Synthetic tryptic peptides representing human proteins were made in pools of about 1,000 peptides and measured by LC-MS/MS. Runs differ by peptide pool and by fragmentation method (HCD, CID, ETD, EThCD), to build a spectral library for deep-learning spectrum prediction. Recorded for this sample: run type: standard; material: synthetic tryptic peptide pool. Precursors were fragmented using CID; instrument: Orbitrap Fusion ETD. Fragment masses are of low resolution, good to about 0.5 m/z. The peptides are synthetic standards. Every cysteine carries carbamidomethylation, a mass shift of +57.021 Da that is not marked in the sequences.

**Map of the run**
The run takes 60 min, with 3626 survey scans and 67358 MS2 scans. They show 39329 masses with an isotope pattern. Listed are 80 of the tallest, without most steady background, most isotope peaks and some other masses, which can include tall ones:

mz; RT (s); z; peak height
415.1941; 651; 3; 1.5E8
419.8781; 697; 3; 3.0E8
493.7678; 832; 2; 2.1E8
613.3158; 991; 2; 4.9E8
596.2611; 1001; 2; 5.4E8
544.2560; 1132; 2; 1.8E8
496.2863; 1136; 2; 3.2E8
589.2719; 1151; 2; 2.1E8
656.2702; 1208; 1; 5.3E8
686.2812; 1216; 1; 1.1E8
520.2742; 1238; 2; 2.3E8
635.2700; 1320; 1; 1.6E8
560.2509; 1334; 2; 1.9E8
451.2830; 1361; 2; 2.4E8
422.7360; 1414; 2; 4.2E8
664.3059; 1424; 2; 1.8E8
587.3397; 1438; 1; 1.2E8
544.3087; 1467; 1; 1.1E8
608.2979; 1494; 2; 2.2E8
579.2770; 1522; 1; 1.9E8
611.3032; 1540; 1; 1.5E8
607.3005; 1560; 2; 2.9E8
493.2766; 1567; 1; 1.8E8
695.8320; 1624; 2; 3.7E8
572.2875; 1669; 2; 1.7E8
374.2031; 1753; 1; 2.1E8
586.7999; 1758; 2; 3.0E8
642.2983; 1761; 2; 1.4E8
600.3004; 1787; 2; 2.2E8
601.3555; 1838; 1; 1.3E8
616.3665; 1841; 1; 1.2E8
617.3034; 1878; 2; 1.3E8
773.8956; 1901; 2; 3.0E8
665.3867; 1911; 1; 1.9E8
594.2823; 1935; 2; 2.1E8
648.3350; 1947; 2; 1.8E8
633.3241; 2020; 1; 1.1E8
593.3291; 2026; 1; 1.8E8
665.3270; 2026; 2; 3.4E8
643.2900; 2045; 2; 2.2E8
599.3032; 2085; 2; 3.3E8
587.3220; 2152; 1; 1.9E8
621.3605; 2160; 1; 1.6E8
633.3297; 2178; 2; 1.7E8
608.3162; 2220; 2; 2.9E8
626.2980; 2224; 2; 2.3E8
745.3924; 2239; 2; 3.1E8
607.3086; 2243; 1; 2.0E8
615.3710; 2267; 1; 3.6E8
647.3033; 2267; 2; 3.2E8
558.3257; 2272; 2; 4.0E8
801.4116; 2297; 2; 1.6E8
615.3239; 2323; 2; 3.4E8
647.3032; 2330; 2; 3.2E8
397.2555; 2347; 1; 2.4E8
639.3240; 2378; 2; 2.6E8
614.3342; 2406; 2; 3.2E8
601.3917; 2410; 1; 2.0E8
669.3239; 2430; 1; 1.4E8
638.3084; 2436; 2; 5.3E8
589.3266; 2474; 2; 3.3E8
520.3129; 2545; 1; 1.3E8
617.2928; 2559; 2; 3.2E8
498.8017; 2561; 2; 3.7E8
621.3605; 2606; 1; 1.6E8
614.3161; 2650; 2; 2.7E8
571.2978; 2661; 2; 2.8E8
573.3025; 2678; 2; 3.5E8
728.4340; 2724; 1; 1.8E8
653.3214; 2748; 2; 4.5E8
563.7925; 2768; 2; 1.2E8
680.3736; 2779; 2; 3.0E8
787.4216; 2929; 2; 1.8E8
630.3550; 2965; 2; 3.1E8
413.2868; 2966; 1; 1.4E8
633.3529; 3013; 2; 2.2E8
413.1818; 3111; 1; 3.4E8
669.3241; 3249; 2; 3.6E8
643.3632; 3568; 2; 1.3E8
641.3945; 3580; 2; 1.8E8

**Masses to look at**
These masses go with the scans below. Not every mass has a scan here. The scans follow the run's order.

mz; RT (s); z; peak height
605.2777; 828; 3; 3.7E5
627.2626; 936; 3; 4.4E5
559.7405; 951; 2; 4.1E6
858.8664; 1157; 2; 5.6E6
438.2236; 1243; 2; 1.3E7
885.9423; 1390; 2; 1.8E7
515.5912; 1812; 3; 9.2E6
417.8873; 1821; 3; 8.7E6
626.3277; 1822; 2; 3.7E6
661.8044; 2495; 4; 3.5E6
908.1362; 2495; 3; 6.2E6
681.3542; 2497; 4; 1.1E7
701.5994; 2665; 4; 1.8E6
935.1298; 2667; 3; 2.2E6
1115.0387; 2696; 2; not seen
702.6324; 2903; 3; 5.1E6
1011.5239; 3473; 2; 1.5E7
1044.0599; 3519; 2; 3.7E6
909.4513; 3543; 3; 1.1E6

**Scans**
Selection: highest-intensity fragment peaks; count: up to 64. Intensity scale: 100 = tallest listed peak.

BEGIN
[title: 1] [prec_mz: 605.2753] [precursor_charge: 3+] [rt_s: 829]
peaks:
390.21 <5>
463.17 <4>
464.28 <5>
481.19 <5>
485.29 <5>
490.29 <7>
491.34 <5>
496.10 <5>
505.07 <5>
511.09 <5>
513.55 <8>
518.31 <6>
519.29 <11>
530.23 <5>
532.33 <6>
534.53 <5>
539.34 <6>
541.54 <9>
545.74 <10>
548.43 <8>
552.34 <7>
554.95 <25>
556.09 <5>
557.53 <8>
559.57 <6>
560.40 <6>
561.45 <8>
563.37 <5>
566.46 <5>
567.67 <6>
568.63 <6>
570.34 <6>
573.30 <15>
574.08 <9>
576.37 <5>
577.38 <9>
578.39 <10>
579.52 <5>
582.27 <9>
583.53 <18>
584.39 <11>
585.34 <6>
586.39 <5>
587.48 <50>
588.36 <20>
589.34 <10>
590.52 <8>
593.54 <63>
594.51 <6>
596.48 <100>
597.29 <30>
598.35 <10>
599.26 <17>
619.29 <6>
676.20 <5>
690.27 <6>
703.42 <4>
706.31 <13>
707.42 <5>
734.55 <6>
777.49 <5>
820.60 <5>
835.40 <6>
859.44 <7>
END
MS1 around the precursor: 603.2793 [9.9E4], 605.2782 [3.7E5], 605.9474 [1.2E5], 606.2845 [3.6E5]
ID: VHNLPESDSESTQNEK [very high, 99%]
Matched peaks: b10 2+ (554.95) | y6 (706.31) | y9 2+ (519.29) | b10-H2O 2+ (545.74) | b5 (561.45) | b6 (690.27) | y4 (518.31) | y5 (619.29) | y7 (835.40) | y3 (390.21) | b4 (464.28) | b7 (777.49) | y6 iso1 (707.42)

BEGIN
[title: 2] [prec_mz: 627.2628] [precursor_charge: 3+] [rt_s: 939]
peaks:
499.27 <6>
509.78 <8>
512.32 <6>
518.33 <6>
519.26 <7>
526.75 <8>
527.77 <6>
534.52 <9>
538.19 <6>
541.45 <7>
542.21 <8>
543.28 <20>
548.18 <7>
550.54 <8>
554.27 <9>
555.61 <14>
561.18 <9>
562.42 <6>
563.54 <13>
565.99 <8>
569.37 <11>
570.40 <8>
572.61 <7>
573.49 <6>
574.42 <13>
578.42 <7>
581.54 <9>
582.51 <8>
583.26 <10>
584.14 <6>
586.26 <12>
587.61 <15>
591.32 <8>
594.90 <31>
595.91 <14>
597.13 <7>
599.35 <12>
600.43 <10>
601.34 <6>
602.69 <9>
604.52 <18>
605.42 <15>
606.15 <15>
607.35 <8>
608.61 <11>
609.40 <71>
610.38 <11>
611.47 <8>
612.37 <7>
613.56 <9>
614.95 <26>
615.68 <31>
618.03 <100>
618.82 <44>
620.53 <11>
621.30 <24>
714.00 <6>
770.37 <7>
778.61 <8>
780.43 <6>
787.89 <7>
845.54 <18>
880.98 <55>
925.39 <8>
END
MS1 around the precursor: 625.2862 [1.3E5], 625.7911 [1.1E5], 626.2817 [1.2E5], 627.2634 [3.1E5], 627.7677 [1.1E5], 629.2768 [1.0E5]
ID: FSHVDSPNSECKGEDAT [very high, 99%]
Matched peaks: b16 2+ (880.98) | b15 2+ (845.54) | y11 2+ (604.52) | b5 (586.26) | b7 (770.37) | b14 2+ (787.89) | y7 (780.43)

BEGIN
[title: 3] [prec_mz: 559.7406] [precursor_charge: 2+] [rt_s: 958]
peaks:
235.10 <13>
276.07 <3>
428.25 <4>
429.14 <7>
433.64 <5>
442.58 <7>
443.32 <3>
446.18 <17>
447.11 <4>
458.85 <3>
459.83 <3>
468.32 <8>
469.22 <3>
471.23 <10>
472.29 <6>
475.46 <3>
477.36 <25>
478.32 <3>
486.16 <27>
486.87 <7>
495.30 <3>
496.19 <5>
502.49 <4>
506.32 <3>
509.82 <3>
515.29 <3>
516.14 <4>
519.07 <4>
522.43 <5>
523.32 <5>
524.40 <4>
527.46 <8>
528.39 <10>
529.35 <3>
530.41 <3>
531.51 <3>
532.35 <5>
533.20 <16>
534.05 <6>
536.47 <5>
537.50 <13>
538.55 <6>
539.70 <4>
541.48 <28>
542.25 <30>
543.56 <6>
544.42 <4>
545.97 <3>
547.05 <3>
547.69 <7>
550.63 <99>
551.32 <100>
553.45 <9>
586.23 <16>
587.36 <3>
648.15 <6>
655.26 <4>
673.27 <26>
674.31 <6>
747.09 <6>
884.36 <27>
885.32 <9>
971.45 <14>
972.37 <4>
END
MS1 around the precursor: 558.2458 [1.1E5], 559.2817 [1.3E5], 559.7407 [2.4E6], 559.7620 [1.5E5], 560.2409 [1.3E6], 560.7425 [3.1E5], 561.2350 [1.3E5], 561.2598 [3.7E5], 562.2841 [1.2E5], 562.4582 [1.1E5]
ID: FSHVDSPNSE [very high, 99%]
Matched peaks: parent-H2O 2+ (550.63) | y9 2+ or b9 2+ (486.16) | y8 or b8 (884.36) | b6 (673.27) | y9-H2O 2+ or b9-H2O 2+ (477.36) | y4 (446.18) | b5 (586.23) | y5 (533.20) | b9 or y9 (971.45) | y2 or b2 (235.10) | b4 (471.23) | y4-NH3 (429.14) | b6 iso1 (674.31) | y6 (648.15) | y5 iso1 (534.05) | b6-H2O (655.26) | y5-NH3 (516.14) | y4 iso1 (447.11) | y4-H2O (428.25) | y5-H2O (515.29) | b5 iso1 (587.36)

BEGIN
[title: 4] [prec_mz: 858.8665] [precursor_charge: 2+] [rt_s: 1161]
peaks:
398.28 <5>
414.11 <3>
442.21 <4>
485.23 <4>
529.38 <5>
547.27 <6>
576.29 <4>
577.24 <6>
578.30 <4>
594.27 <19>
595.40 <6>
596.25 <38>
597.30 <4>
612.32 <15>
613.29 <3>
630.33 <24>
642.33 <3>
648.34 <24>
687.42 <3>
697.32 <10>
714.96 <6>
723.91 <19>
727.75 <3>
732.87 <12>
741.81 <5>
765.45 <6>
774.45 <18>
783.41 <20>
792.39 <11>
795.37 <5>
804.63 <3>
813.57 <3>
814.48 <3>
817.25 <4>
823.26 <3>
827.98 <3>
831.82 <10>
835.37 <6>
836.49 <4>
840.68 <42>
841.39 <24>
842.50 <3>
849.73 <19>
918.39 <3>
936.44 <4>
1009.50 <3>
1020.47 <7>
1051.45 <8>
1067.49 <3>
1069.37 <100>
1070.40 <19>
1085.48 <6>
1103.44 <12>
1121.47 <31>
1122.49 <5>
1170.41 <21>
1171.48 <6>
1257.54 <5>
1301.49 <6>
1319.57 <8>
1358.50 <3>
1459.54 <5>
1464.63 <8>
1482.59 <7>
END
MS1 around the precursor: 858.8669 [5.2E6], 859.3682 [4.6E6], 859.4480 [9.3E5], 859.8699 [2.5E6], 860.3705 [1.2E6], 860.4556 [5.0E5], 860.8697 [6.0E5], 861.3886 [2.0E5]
ID: EKTTSTPDCTPTYTD [very high, 99%]
Matched peaks: y9 (1069.37) | y5 (596.25) | b10 (1121.47) | b6 (648.34) | b6-H2O (630.33) | y10 (1170.41) | b14-H2O 2+ (783.41) | parent-H2O 2+ (849.73) | y9 iso1 (1070.40) | b13-H2O 2+ (732.87) | b10-H2O (1103.44) | b14 2+ (792.39) | y6 (697.32) | y9-H2O (1051.45) | b12 (1319.57) | b13-H2O (1464.63) | b13 (1482.59) | b9 (1020.47) | y10 iso1 (1171.48) | b12-H2O (1301.49) | b5 (547.27) | y3 (398.28) | b5-H2O (529.38) | b10 iso1 (1122.49) | y13 (1459.54) | y11 (1257.54) | y5 iso1 (597.30) | b4-H2O (442.21) | y12 (1358.50)

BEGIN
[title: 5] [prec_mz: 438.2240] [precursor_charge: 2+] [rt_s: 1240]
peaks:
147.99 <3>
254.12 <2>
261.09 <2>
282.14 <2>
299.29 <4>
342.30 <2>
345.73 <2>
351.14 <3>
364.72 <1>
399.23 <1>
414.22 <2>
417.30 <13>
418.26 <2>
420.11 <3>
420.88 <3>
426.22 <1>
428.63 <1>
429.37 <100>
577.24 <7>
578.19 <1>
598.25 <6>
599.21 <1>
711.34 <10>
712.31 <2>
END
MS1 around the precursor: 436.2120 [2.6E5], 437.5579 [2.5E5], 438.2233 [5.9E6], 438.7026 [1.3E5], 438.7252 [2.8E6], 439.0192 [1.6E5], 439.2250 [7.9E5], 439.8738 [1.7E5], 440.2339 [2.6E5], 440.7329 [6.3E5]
ID: QGICRLE [very high, 99%]
Matched peaks: parent-H2O 2+ (429.37) | y3 (417.30) | b6-NH3 (711.34) | y4 (577.24) | b5-NH3 (598.25) | y1 (147.99) | y2 (261.09) | b6-NH3 iso1 (712.31) | y5 2+ (345.73) | b3-NH3 (282.14) | y3 iso1 (418.26) | y4 iso1 (578.19) | b5-NH3 iso1 (599.21)

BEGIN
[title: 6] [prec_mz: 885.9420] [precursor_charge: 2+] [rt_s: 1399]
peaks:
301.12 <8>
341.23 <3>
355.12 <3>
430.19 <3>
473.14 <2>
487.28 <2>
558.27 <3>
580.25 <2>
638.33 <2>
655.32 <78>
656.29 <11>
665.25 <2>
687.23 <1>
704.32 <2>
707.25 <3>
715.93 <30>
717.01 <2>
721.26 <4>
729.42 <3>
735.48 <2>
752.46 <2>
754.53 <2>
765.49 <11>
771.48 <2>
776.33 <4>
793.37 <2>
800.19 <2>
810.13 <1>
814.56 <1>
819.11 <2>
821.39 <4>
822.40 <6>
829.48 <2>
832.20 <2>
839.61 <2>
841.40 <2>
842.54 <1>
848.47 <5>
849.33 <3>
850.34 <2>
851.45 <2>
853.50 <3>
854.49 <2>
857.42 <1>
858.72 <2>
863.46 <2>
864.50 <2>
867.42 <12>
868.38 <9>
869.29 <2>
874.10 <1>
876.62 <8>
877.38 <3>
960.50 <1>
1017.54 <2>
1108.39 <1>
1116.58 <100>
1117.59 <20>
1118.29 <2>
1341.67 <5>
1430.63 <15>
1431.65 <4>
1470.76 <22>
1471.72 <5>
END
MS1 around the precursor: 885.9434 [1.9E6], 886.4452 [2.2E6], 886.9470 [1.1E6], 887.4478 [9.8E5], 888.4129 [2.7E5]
ID: AAVVPQEHQGVPQEPQG [very high, 99%]
Matched peaks: b11 (1116.58) | y6 (655.32) | y13 2+ (715.93) | b14 (1470.76) | b11 iso1 (1117.59) | y13 (1430.63) | y6 iso1 (656.29) | y14 2+ (765.49) | y3 (301.12) | parent-H2O 2+ (876.62) | b16 2+ (848.47) | b14 iso1 (1471.72) | b13 (1341.67) | y13 iso1 (1431.65) | y4 (430.19) | y5 (558.27) | b4 (341.23) | y6-NH3 (638.33) | y16-H2O 2+ (841.40) | b10 (1017.54) | b9 (960.50)

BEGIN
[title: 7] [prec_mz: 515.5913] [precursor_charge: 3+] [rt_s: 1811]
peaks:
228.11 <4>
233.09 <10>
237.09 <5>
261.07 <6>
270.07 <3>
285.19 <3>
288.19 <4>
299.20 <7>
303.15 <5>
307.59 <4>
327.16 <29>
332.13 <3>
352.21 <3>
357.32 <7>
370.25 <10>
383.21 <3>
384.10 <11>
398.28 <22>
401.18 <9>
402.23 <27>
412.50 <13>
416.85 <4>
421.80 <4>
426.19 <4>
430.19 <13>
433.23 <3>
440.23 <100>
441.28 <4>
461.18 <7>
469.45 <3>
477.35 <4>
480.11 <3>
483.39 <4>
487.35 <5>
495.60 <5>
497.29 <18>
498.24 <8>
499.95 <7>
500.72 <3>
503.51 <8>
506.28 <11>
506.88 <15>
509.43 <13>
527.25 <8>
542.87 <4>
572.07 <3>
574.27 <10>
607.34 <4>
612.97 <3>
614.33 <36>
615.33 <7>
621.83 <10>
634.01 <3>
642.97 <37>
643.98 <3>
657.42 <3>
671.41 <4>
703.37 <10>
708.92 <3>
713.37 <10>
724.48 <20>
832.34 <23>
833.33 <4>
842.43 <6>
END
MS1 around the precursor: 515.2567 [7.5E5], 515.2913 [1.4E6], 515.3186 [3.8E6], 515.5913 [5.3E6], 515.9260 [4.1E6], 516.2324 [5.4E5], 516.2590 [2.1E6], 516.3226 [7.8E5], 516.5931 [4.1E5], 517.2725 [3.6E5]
ID: PYAELEEVSSHVGK [very high, 99%]
Matched peaks: y4 (440.23) | y12 2+ (642.97) | y6 (614.33) | b7 (832.34) | y13 2+ (724.48) | b5 (574.27) | y7 (713.37) | b6 (703.37) | a2 (233.09) | b11 2+ (621.83) | y5 (527.25) | b4 (461.18) | y6 iso1 (615.33) | y7 2+ (357.32) | b2 (261.07) | y8 (842.43) | y3 (303.15) | b12 2+ (671.41) | y10 2+ (542.87) | y11 2+ (607.34) | y4 iso1 (441.28) | y8 2+ (421.80) | b7 iso1 (833.33) | b3 (332.13) | y3-H2O (285.19)

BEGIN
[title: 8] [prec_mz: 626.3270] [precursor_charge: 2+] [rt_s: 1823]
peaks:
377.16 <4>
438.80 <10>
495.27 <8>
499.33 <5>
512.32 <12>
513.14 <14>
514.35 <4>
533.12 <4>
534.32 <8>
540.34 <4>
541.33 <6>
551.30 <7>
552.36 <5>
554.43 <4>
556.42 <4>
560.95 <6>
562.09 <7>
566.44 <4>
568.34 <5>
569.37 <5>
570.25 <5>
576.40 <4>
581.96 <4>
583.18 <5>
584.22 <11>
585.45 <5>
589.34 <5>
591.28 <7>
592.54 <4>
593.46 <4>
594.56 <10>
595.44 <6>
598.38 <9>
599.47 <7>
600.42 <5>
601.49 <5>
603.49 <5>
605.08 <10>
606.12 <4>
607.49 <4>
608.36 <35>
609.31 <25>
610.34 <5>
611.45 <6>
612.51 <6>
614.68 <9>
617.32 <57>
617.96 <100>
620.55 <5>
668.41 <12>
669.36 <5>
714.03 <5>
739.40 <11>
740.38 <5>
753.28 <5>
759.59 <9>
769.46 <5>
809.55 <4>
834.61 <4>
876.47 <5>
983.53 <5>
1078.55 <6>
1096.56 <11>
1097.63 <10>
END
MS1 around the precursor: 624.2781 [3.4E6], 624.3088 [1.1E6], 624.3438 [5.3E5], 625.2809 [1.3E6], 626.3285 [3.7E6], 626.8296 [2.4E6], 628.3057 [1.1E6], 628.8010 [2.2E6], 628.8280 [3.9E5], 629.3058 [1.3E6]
ID: EVFHAGTLQIH [very high, 99%]
Matched peaks: parent-H2O 2+ (617.32) | b4 (513.14) | y9 2+ (512.32) | y6 (668.41) | y7 (739.40) | b5 (584.22) | b10 (1096.56) | y8 2+ (438.80) | b4-H2O (495.27) | b10-H2O (1078.55) | y5 (611.45) | y7 iso1 (740.38) | y6 iso1 (669.36) | b9 (983.53) | y8 (876.47)

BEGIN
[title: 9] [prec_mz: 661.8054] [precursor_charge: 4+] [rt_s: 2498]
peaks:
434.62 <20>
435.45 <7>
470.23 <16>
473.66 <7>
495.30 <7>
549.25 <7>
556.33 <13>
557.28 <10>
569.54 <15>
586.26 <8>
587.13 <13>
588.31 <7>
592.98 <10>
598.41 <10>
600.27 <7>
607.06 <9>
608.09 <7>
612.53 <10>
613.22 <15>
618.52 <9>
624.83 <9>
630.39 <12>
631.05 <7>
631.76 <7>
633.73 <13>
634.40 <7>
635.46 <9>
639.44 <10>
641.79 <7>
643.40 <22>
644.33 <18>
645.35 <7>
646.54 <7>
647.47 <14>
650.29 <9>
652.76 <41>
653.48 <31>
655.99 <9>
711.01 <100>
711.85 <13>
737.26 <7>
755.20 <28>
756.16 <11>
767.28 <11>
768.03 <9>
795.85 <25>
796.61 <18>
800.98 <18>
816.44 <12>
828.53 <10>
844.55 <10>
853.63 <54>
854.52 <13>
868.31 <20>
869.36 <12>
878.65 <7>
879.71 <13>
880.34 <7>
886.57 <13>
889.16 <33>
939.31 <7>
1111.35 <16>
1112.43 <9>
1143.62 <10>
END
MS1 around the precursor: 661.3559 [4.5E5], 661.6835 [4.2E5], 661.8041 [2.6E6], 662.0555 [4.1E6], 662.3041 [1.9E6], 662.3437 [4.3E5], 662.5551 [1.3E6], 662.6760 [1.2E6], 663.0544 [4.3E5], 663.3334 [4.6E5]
ID: CDDCGFLADGLSGLNVHIAM(ox)KHPT [high, 90%]
Matched peaks: y13 2+ (711.01) | y16 2+ (853.63) | y17 2+ (889.16) | b6 (755.20) | y15 2+ (795.85) | b7 (868.31) | b10 (1111.35) | y16 3+ (569.54) | b12-H2O 2+ (647.47) | b7 iso1 (869.36) | y14 2+ (767.28) | b6 iso1 (756.16) | b10 iso1 (1112.43) | b6-H2O (737.26) | b8 (939.31)

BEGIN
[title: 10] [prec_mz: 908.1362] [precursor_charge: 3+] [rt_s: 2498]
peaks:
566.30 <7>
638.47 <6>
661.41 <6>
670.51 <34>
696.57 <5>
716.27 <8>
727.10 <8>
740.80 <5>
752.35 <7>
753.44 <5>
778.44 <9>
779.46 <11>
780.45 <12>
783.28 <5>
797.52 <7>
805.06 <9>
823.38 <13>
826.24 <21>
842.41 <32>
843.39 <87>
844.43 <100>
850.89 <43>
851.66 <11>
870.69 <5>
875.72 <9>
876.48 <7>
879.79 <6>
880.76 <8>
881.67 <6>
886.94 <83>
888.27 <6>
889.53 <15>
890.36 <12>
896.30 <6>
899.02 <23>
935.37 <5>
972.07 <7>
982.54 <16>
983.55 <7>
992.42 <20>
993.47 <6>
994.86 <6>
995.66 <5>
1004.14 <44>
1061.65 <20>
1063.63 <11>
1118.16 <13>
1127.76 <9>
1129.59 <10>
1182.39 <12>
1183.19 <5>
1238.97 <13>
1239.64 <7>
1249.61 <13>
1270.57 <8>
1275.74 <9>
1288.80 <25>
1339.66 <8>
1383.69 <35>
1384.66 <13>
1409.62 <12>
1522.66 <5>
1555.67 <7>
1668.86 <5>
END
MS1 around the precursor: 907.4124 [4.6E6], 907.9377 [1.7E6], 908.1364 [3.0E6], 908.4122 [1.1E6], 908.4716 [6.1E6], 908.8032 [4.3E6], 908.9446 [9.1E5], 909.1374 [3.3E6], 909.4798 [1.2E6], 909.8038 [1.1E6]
ID: MDIQLDPARDDLPLM(ox)ANTSHILVK [very high, 99%]
Matched peaks: y18 2+ (1004.14) | b12 (1383.69) | y12 2+ (670.51) | y15 2+ (842.41) | b23 2+ (1288.80) | y22 3+ (826.24) | y19 2+ (1061.65) | y9 (982.54) | y20 2+ (1118.16) | b12 iso1 (1384.66) | y22 2+ or b22 2+ (1238.97) | y7-NH3 (780.45) | y21 2+ or b21 2+ (1182.39) | y7-H2O (779.46) | y10 (1129.59) | b11 (1270.57) | b6 (716.27) | y13 2+ (727.10) | y12 (1339.66) | y9 iso1 (983.55) | y12-H2O 2+ (661.41) | y6 (696.57) | b13 2+ (740.80)

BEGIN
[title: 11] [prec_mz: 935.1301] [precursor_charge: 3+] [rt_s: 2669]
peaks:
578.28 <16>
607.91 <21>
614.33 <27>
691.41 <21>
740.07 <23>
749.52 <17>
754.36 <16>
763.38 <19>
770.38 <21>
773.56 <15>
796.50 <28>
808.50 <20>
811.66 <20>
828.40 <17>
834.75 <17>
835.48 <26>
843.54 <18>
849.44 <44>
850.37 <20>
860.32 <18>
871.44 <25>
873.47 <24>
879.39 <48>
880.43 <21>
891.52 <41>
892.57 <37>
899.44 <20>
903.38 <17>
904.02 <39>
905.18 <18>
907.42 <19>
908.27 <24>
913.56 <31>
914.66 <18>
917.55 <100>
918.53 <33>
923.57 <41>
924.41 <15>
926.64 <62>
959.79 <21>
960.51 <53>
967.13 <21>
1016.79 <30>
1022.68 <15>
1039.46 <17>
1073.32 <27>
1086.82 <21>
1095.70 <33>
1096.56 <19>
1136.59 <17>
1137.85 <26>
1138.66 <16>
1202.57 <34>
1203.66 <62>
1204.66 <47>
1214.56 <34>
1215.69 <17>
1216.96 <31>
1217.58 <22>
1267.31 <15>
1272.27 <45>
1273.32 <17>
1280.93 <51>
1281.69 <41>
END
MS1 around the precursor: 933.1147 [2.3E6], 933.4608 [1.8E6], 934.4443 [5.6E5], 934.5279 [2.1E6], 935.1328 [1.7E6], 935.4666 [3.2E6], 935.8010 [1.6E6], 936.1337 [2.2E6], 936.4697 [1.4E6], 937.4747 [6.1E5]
ID: EELSAELLHLSLNTDVCHQPCIPK [very high, 99%]
Matched peaks: b22 2+ (1280.93) | y7 (879.39) | y22 3+ (849.44) | y15 2+ (891.52) | b19 2+ (1095.70) | y21 2+ (1216.96) | y17 2+ (1016.79) | y5 (614.33) | y18 2+ (1073.32) | y19 2+ (1137.85) | y7 iso1 (880.43) | y21 3+ (811.66) | y8 (1039.46) | y14 2+ (834.75) | b7-H2O (754.36) | b9 or b18-H2O 2+ (1022.68)

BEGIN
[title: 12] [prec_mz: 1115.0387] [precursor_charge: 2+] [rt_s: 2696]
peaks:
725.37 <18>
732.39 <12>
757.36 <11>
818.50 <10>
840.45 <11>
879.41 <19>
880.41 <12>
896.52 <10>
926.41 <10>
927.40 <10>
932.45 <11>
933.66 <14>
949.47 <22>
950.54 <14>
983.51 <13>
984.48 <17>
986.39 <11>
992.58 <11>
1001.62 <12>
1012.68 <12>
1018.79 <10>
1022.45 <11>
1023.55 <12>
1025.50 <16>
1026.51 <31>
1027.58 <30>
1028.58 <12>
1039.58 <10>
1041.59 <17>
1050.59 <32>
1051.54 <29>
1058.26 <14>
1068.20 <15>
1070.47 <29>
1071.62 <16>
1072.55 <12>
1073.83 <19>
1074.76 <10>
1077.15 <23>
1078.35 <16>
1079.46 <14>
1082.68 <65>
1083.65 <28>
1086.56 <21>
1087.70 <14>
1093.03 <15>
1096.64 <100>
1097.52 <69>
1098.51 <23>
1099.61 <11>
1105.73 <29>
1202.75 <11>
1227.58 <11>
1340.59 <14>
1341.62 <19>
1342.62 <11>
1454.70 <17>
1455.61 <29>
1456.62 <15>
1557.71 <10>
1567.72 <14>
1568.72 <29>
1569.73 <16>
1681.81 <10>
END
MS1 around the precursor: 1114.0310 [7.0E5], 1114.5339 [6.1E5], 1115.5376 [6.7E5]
ID: MMVANILNNEAFM(ox)NQEITK selected as M+2 [moderate, 70%]; or MMVAN(deam)ILNNEAFM(ox)NQEITK selected as M+1 [very low, 10%]; or MMVANILN(deam)NEAFM(ox)NQEITK selected as M+1 [very low, 5%]; or MMVANILNNEAFM(ox)N(deam)QEITK selected as M+1 [very low, 5%]
Matched peaks, assuming the first: y9 (1097.52) | y8 (1026.51) | y9 iso1 (1098.51) | y7 (879.41) | b9-NH3 (984.48) | y12 (1454.70) | y11 (1340.59) | y16 2+ (933.66) | y13 (1567.72) | y6 (732.39) | y7 iso1 (880.41) | b9 (1001.62)

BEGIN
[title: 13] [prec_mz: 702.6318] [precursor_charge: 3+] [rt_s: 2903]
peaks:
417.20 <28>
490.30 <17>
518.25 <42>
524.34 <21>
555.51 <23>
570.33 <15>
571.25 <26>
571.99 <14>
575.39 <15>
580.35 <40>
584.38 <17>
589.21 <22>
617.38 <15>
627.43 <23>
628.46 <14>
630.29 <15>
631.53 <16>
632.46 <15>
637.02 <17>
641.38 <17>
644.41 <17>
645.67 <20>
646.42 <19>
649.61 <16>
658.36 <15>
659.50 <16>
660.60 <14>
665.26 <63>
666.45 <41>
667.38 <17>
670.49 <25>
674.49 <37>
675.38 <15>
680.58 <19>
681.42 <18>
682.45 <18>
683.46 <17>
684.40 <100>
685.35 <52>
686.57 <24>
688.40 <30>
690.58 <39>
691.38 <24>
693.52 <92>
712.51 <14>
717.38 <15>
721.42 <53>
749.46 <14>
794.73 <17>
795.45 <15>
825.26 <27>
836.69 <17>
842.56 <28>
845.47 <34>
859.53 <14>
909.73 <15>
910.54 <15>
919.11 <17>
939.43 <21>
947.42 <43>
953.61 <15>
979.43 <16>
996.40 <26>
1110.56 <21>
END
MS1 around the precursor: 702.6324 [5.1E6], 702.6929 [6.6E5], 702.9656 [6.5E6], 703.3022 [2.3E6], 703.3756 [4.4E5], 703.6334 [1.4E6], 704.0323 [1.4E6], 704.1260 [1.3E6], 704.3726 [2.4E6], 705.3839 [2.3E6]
ID: DFAHVFTEYGNCFTFNH [very high, 99%]
Matched peaks: y5 (665.26) | b12 2+ (721.42) | b8 (947.42) | y4 (518.25) | y9 2+ (580.35) | b14 2+ (845.47) | y3 (417.20) | y6 (825.26) | y8 (996.40) | y7 (939.43) | b9 (1110.56) | b10 2+ (584.38) | b15 2+ (919.11) | b11 2+ (641.38) | b5 (570.33) | b10-H2O 2+ (575.39) | b6 (717.38)

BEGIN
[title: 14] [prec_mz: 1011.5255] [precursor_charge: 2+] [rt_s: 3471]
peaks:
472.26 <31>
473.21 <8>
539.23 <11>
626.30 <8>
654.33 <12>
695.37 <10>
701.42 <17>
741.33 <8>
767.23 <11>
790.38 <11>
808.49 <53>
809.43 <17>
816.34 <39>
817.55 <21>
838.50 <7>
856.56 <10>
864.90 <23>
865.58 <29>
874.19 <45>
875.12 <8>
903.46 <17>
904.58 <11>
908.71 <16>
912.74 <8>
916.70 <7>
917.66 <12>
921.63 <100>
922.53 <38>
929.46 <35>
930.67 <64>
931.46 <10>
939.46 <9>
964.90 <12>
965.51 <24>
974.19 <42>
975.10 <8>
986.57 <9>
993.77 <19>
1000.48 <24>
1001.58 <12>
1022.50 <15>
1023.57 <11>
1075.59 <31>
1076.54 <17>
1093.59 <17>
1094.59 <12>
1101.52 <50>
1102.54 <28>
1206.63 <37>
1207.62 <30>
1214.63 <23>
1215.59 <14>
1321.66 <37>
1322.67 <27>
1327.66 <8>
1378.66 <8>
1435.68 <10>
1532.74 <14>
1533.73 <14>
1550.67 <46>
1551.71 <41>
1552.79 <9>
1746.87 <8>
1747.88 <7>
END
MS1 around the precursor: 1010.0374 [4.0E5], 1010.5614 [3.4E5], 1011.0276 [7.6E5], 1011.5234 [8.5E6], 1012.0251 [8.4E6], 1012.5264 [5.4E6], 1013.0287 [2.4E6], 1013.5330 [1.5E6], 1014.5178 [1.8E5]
ID: ETVHDLLLTALDGGDPVLSG [very high, 99%]
Matched peaks: b8 (921.63) | b18 2+ (930.67) | b7 (808.49) | y12 (1101.52) | b15 (1550.67) | b17 2+ (874.19) | b19 2+ (974.19) | b15 iso1 (1551.71) | y9 (816.34) | b8 iso1 (922.53) | b12 (1321.66) | b11 (1206.63) | y10 (929.46) | y5 (472.26) | b10-H2O (1075.59) | b11 iso1 (1207.62) | y12 iso1 (1102.54) | b12 iso1 (1322.67) | y11 (1000.48) | y13 (1214.63) | y8 (701.42) | b10-H2O iso1 (1076.54) | b8-H2O (903.46) | b10 (1093.59) | b7 iso1 (809.43) | b9 (1022.50) | y13 iso1 (1215.59) | b15-H2O (1532.74) | y11 iso1 (1001.58) | b10 iso1 (1094.59) | b8-H2O iso1 (904.58) | b7-H2O (790.38) | b9 iso1 (1023.57) | b6 (695.37) | b14 (1435.68) | y14 (1327.66) | b17 (1746.87) | y5 iso1 (473.21) | y7-H2O (626.30) | b13 (1378.66) | b17 iso1 (1747.88)

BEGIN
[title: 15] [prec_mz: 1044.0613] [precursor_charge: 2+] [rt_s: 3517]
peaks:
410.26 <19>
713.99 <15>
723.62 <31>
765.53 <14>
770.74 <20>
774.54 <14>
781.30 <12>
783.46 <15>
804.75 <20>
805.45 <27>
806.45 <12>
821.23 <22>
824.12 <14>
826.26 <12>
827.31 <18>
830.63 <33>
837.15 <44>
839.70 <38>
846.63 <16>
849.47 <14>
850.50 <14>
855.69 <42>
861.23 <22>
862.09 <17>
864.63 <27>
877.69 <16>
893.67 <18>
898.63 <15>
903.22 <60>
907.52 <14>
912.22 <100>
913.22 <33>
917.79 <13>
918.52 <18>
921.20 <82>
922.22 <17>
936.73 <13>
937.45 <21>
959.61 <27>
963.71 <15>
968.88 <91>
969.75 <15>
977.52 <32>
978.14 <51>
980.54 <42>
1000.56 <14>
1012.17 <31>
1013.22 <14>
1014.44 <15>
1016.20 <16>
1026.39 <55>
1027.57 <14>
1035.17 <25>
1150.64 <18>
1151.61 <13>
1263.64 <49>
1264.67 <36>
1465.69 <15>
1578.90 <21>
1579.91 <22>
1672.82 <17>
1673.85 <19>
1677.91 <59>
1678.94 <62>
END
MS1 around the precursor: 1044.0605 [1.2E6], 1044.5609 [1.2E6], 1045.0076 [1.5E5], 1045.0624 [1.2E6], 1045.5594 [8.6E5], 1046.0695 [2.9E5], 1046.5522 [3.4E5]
ID: ITSLPAM(ox)HLGLLSDLVYLD [very high, 99%]
Matched peaks: b17 2+ (921.20) | b16 iso1 (1678.94) | b16 (1677.91) | b12 (1263.64) | y15 2+ (837.15) | b9 (980.54) | b16 2+ (839.70) | b12 iso1 (1264.67) | b18 2+ (977.52) | parent-H2O 2+ (1035.17) | b15 iso1 (1579.91) | y8 (937.45) | b15 (1578.90) | y3 (410.26) | y15 iso1 (1673.85) | y16 2+ (893.67) | b11 (1150.64) | y15 (1672.82) | b14 (1465.69) | b8-H2O (849.47) | b11 iso1 (1151.61)

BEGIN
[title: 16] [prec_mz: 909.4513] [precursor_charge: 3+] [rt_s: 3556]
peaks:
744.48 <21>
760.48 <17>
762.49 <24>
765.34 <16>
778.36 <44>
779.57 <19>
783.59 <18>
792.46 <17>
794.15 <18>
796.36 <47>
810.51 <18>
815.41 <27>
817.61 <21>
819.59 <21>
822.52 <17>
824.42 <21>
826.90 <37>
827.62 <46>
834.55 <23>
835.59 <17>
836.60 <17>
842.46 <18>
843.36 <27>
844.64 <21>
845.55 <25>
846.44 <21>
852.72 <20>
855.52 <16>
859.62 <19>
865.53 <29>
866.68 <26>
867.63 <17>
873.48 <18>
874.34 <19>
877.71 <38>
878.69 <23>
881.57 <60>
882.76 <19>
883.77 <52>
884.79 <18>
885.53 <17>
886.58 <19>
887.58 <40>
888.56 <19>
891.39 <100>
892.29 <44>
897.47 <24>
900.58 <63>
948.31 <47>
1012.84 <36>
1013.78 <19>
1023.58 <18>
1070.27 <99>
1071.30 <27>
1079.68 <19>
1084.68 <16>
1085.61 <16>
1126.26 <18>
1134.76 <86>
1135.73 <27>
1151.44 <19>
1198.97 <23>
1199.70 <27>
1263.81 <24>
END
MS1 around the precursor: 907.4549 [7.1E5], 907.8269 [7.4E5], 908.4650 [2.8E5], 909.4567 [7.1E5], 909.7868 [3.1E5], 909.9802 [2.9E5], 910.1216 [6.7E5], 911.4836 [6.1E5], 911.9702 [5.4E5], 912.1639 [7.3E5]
ID: LGERLQMDGAPPVCQVLCPANELR selected as M+3 [low, 55%]; or LGERLQ(deam)MDGAPPVCQVLCPANELR selected as M+2 [very low, 20%]; or LGERLQMDGAPPVCQVLCPAN(deam)ELR selected as M+2 [very low, 5%]
Matched peaks, assuming the first: y16 2+ (891.39) | y20 2+ (1134.76) | y17 2+ (948.31) | y13 2+ (778.36) | y14 2+ or b15 2+ (826.90) | b18 2+ (1012.84)

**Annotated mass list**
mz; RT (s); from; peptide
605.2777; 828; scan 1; VHNLPESDSESTQNEK
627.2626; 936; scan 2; FSHVDSPNSECKGEDAT
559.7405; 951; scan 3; FSHVDSPNSE
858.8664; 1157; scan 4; EKTTSTPDCTPTYTD
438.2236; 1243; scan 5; QGICRLE
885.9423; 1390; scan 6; AAVVPQEHQGVPQEPQG
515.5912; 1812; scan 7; PYAELEEVSSHVGK
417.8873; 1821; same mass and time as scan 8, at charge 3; EVFHAGTLQIH
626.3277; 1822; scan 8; EVFHAGTLQIH
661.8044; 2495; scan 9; CDDCGFLADGLSGLNVHIAM(ox)KHPT
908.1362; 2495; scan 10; MDIQLDPARDDLPLM(ox)ANTSHILVK
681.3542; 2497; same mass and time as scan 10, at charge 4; MDIQLDPARDDLPLM(ox)ANTSHILVK
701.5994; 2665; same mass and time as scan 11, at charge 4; EELSAELLHLSLNTDVCHQPCIPK
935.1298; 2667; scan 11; EELSAELLHLSLNTDVCHQPCIPK
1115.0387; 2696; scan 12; MMVANILNNEAFM(ox)NQEITK selected as M+2 (uncertain)
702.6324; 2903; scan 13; DFAHVFTEYGNCFTFNH
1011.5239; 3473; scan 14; ETVHDLLLTALDGGDPVLSG
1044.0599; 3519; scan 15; ITSLPAM(ox)HLGLLSDLVYLD
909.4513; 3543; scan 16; LGERLQMDGAPPVCQVLCPANELR selected as M+3 (uncertain)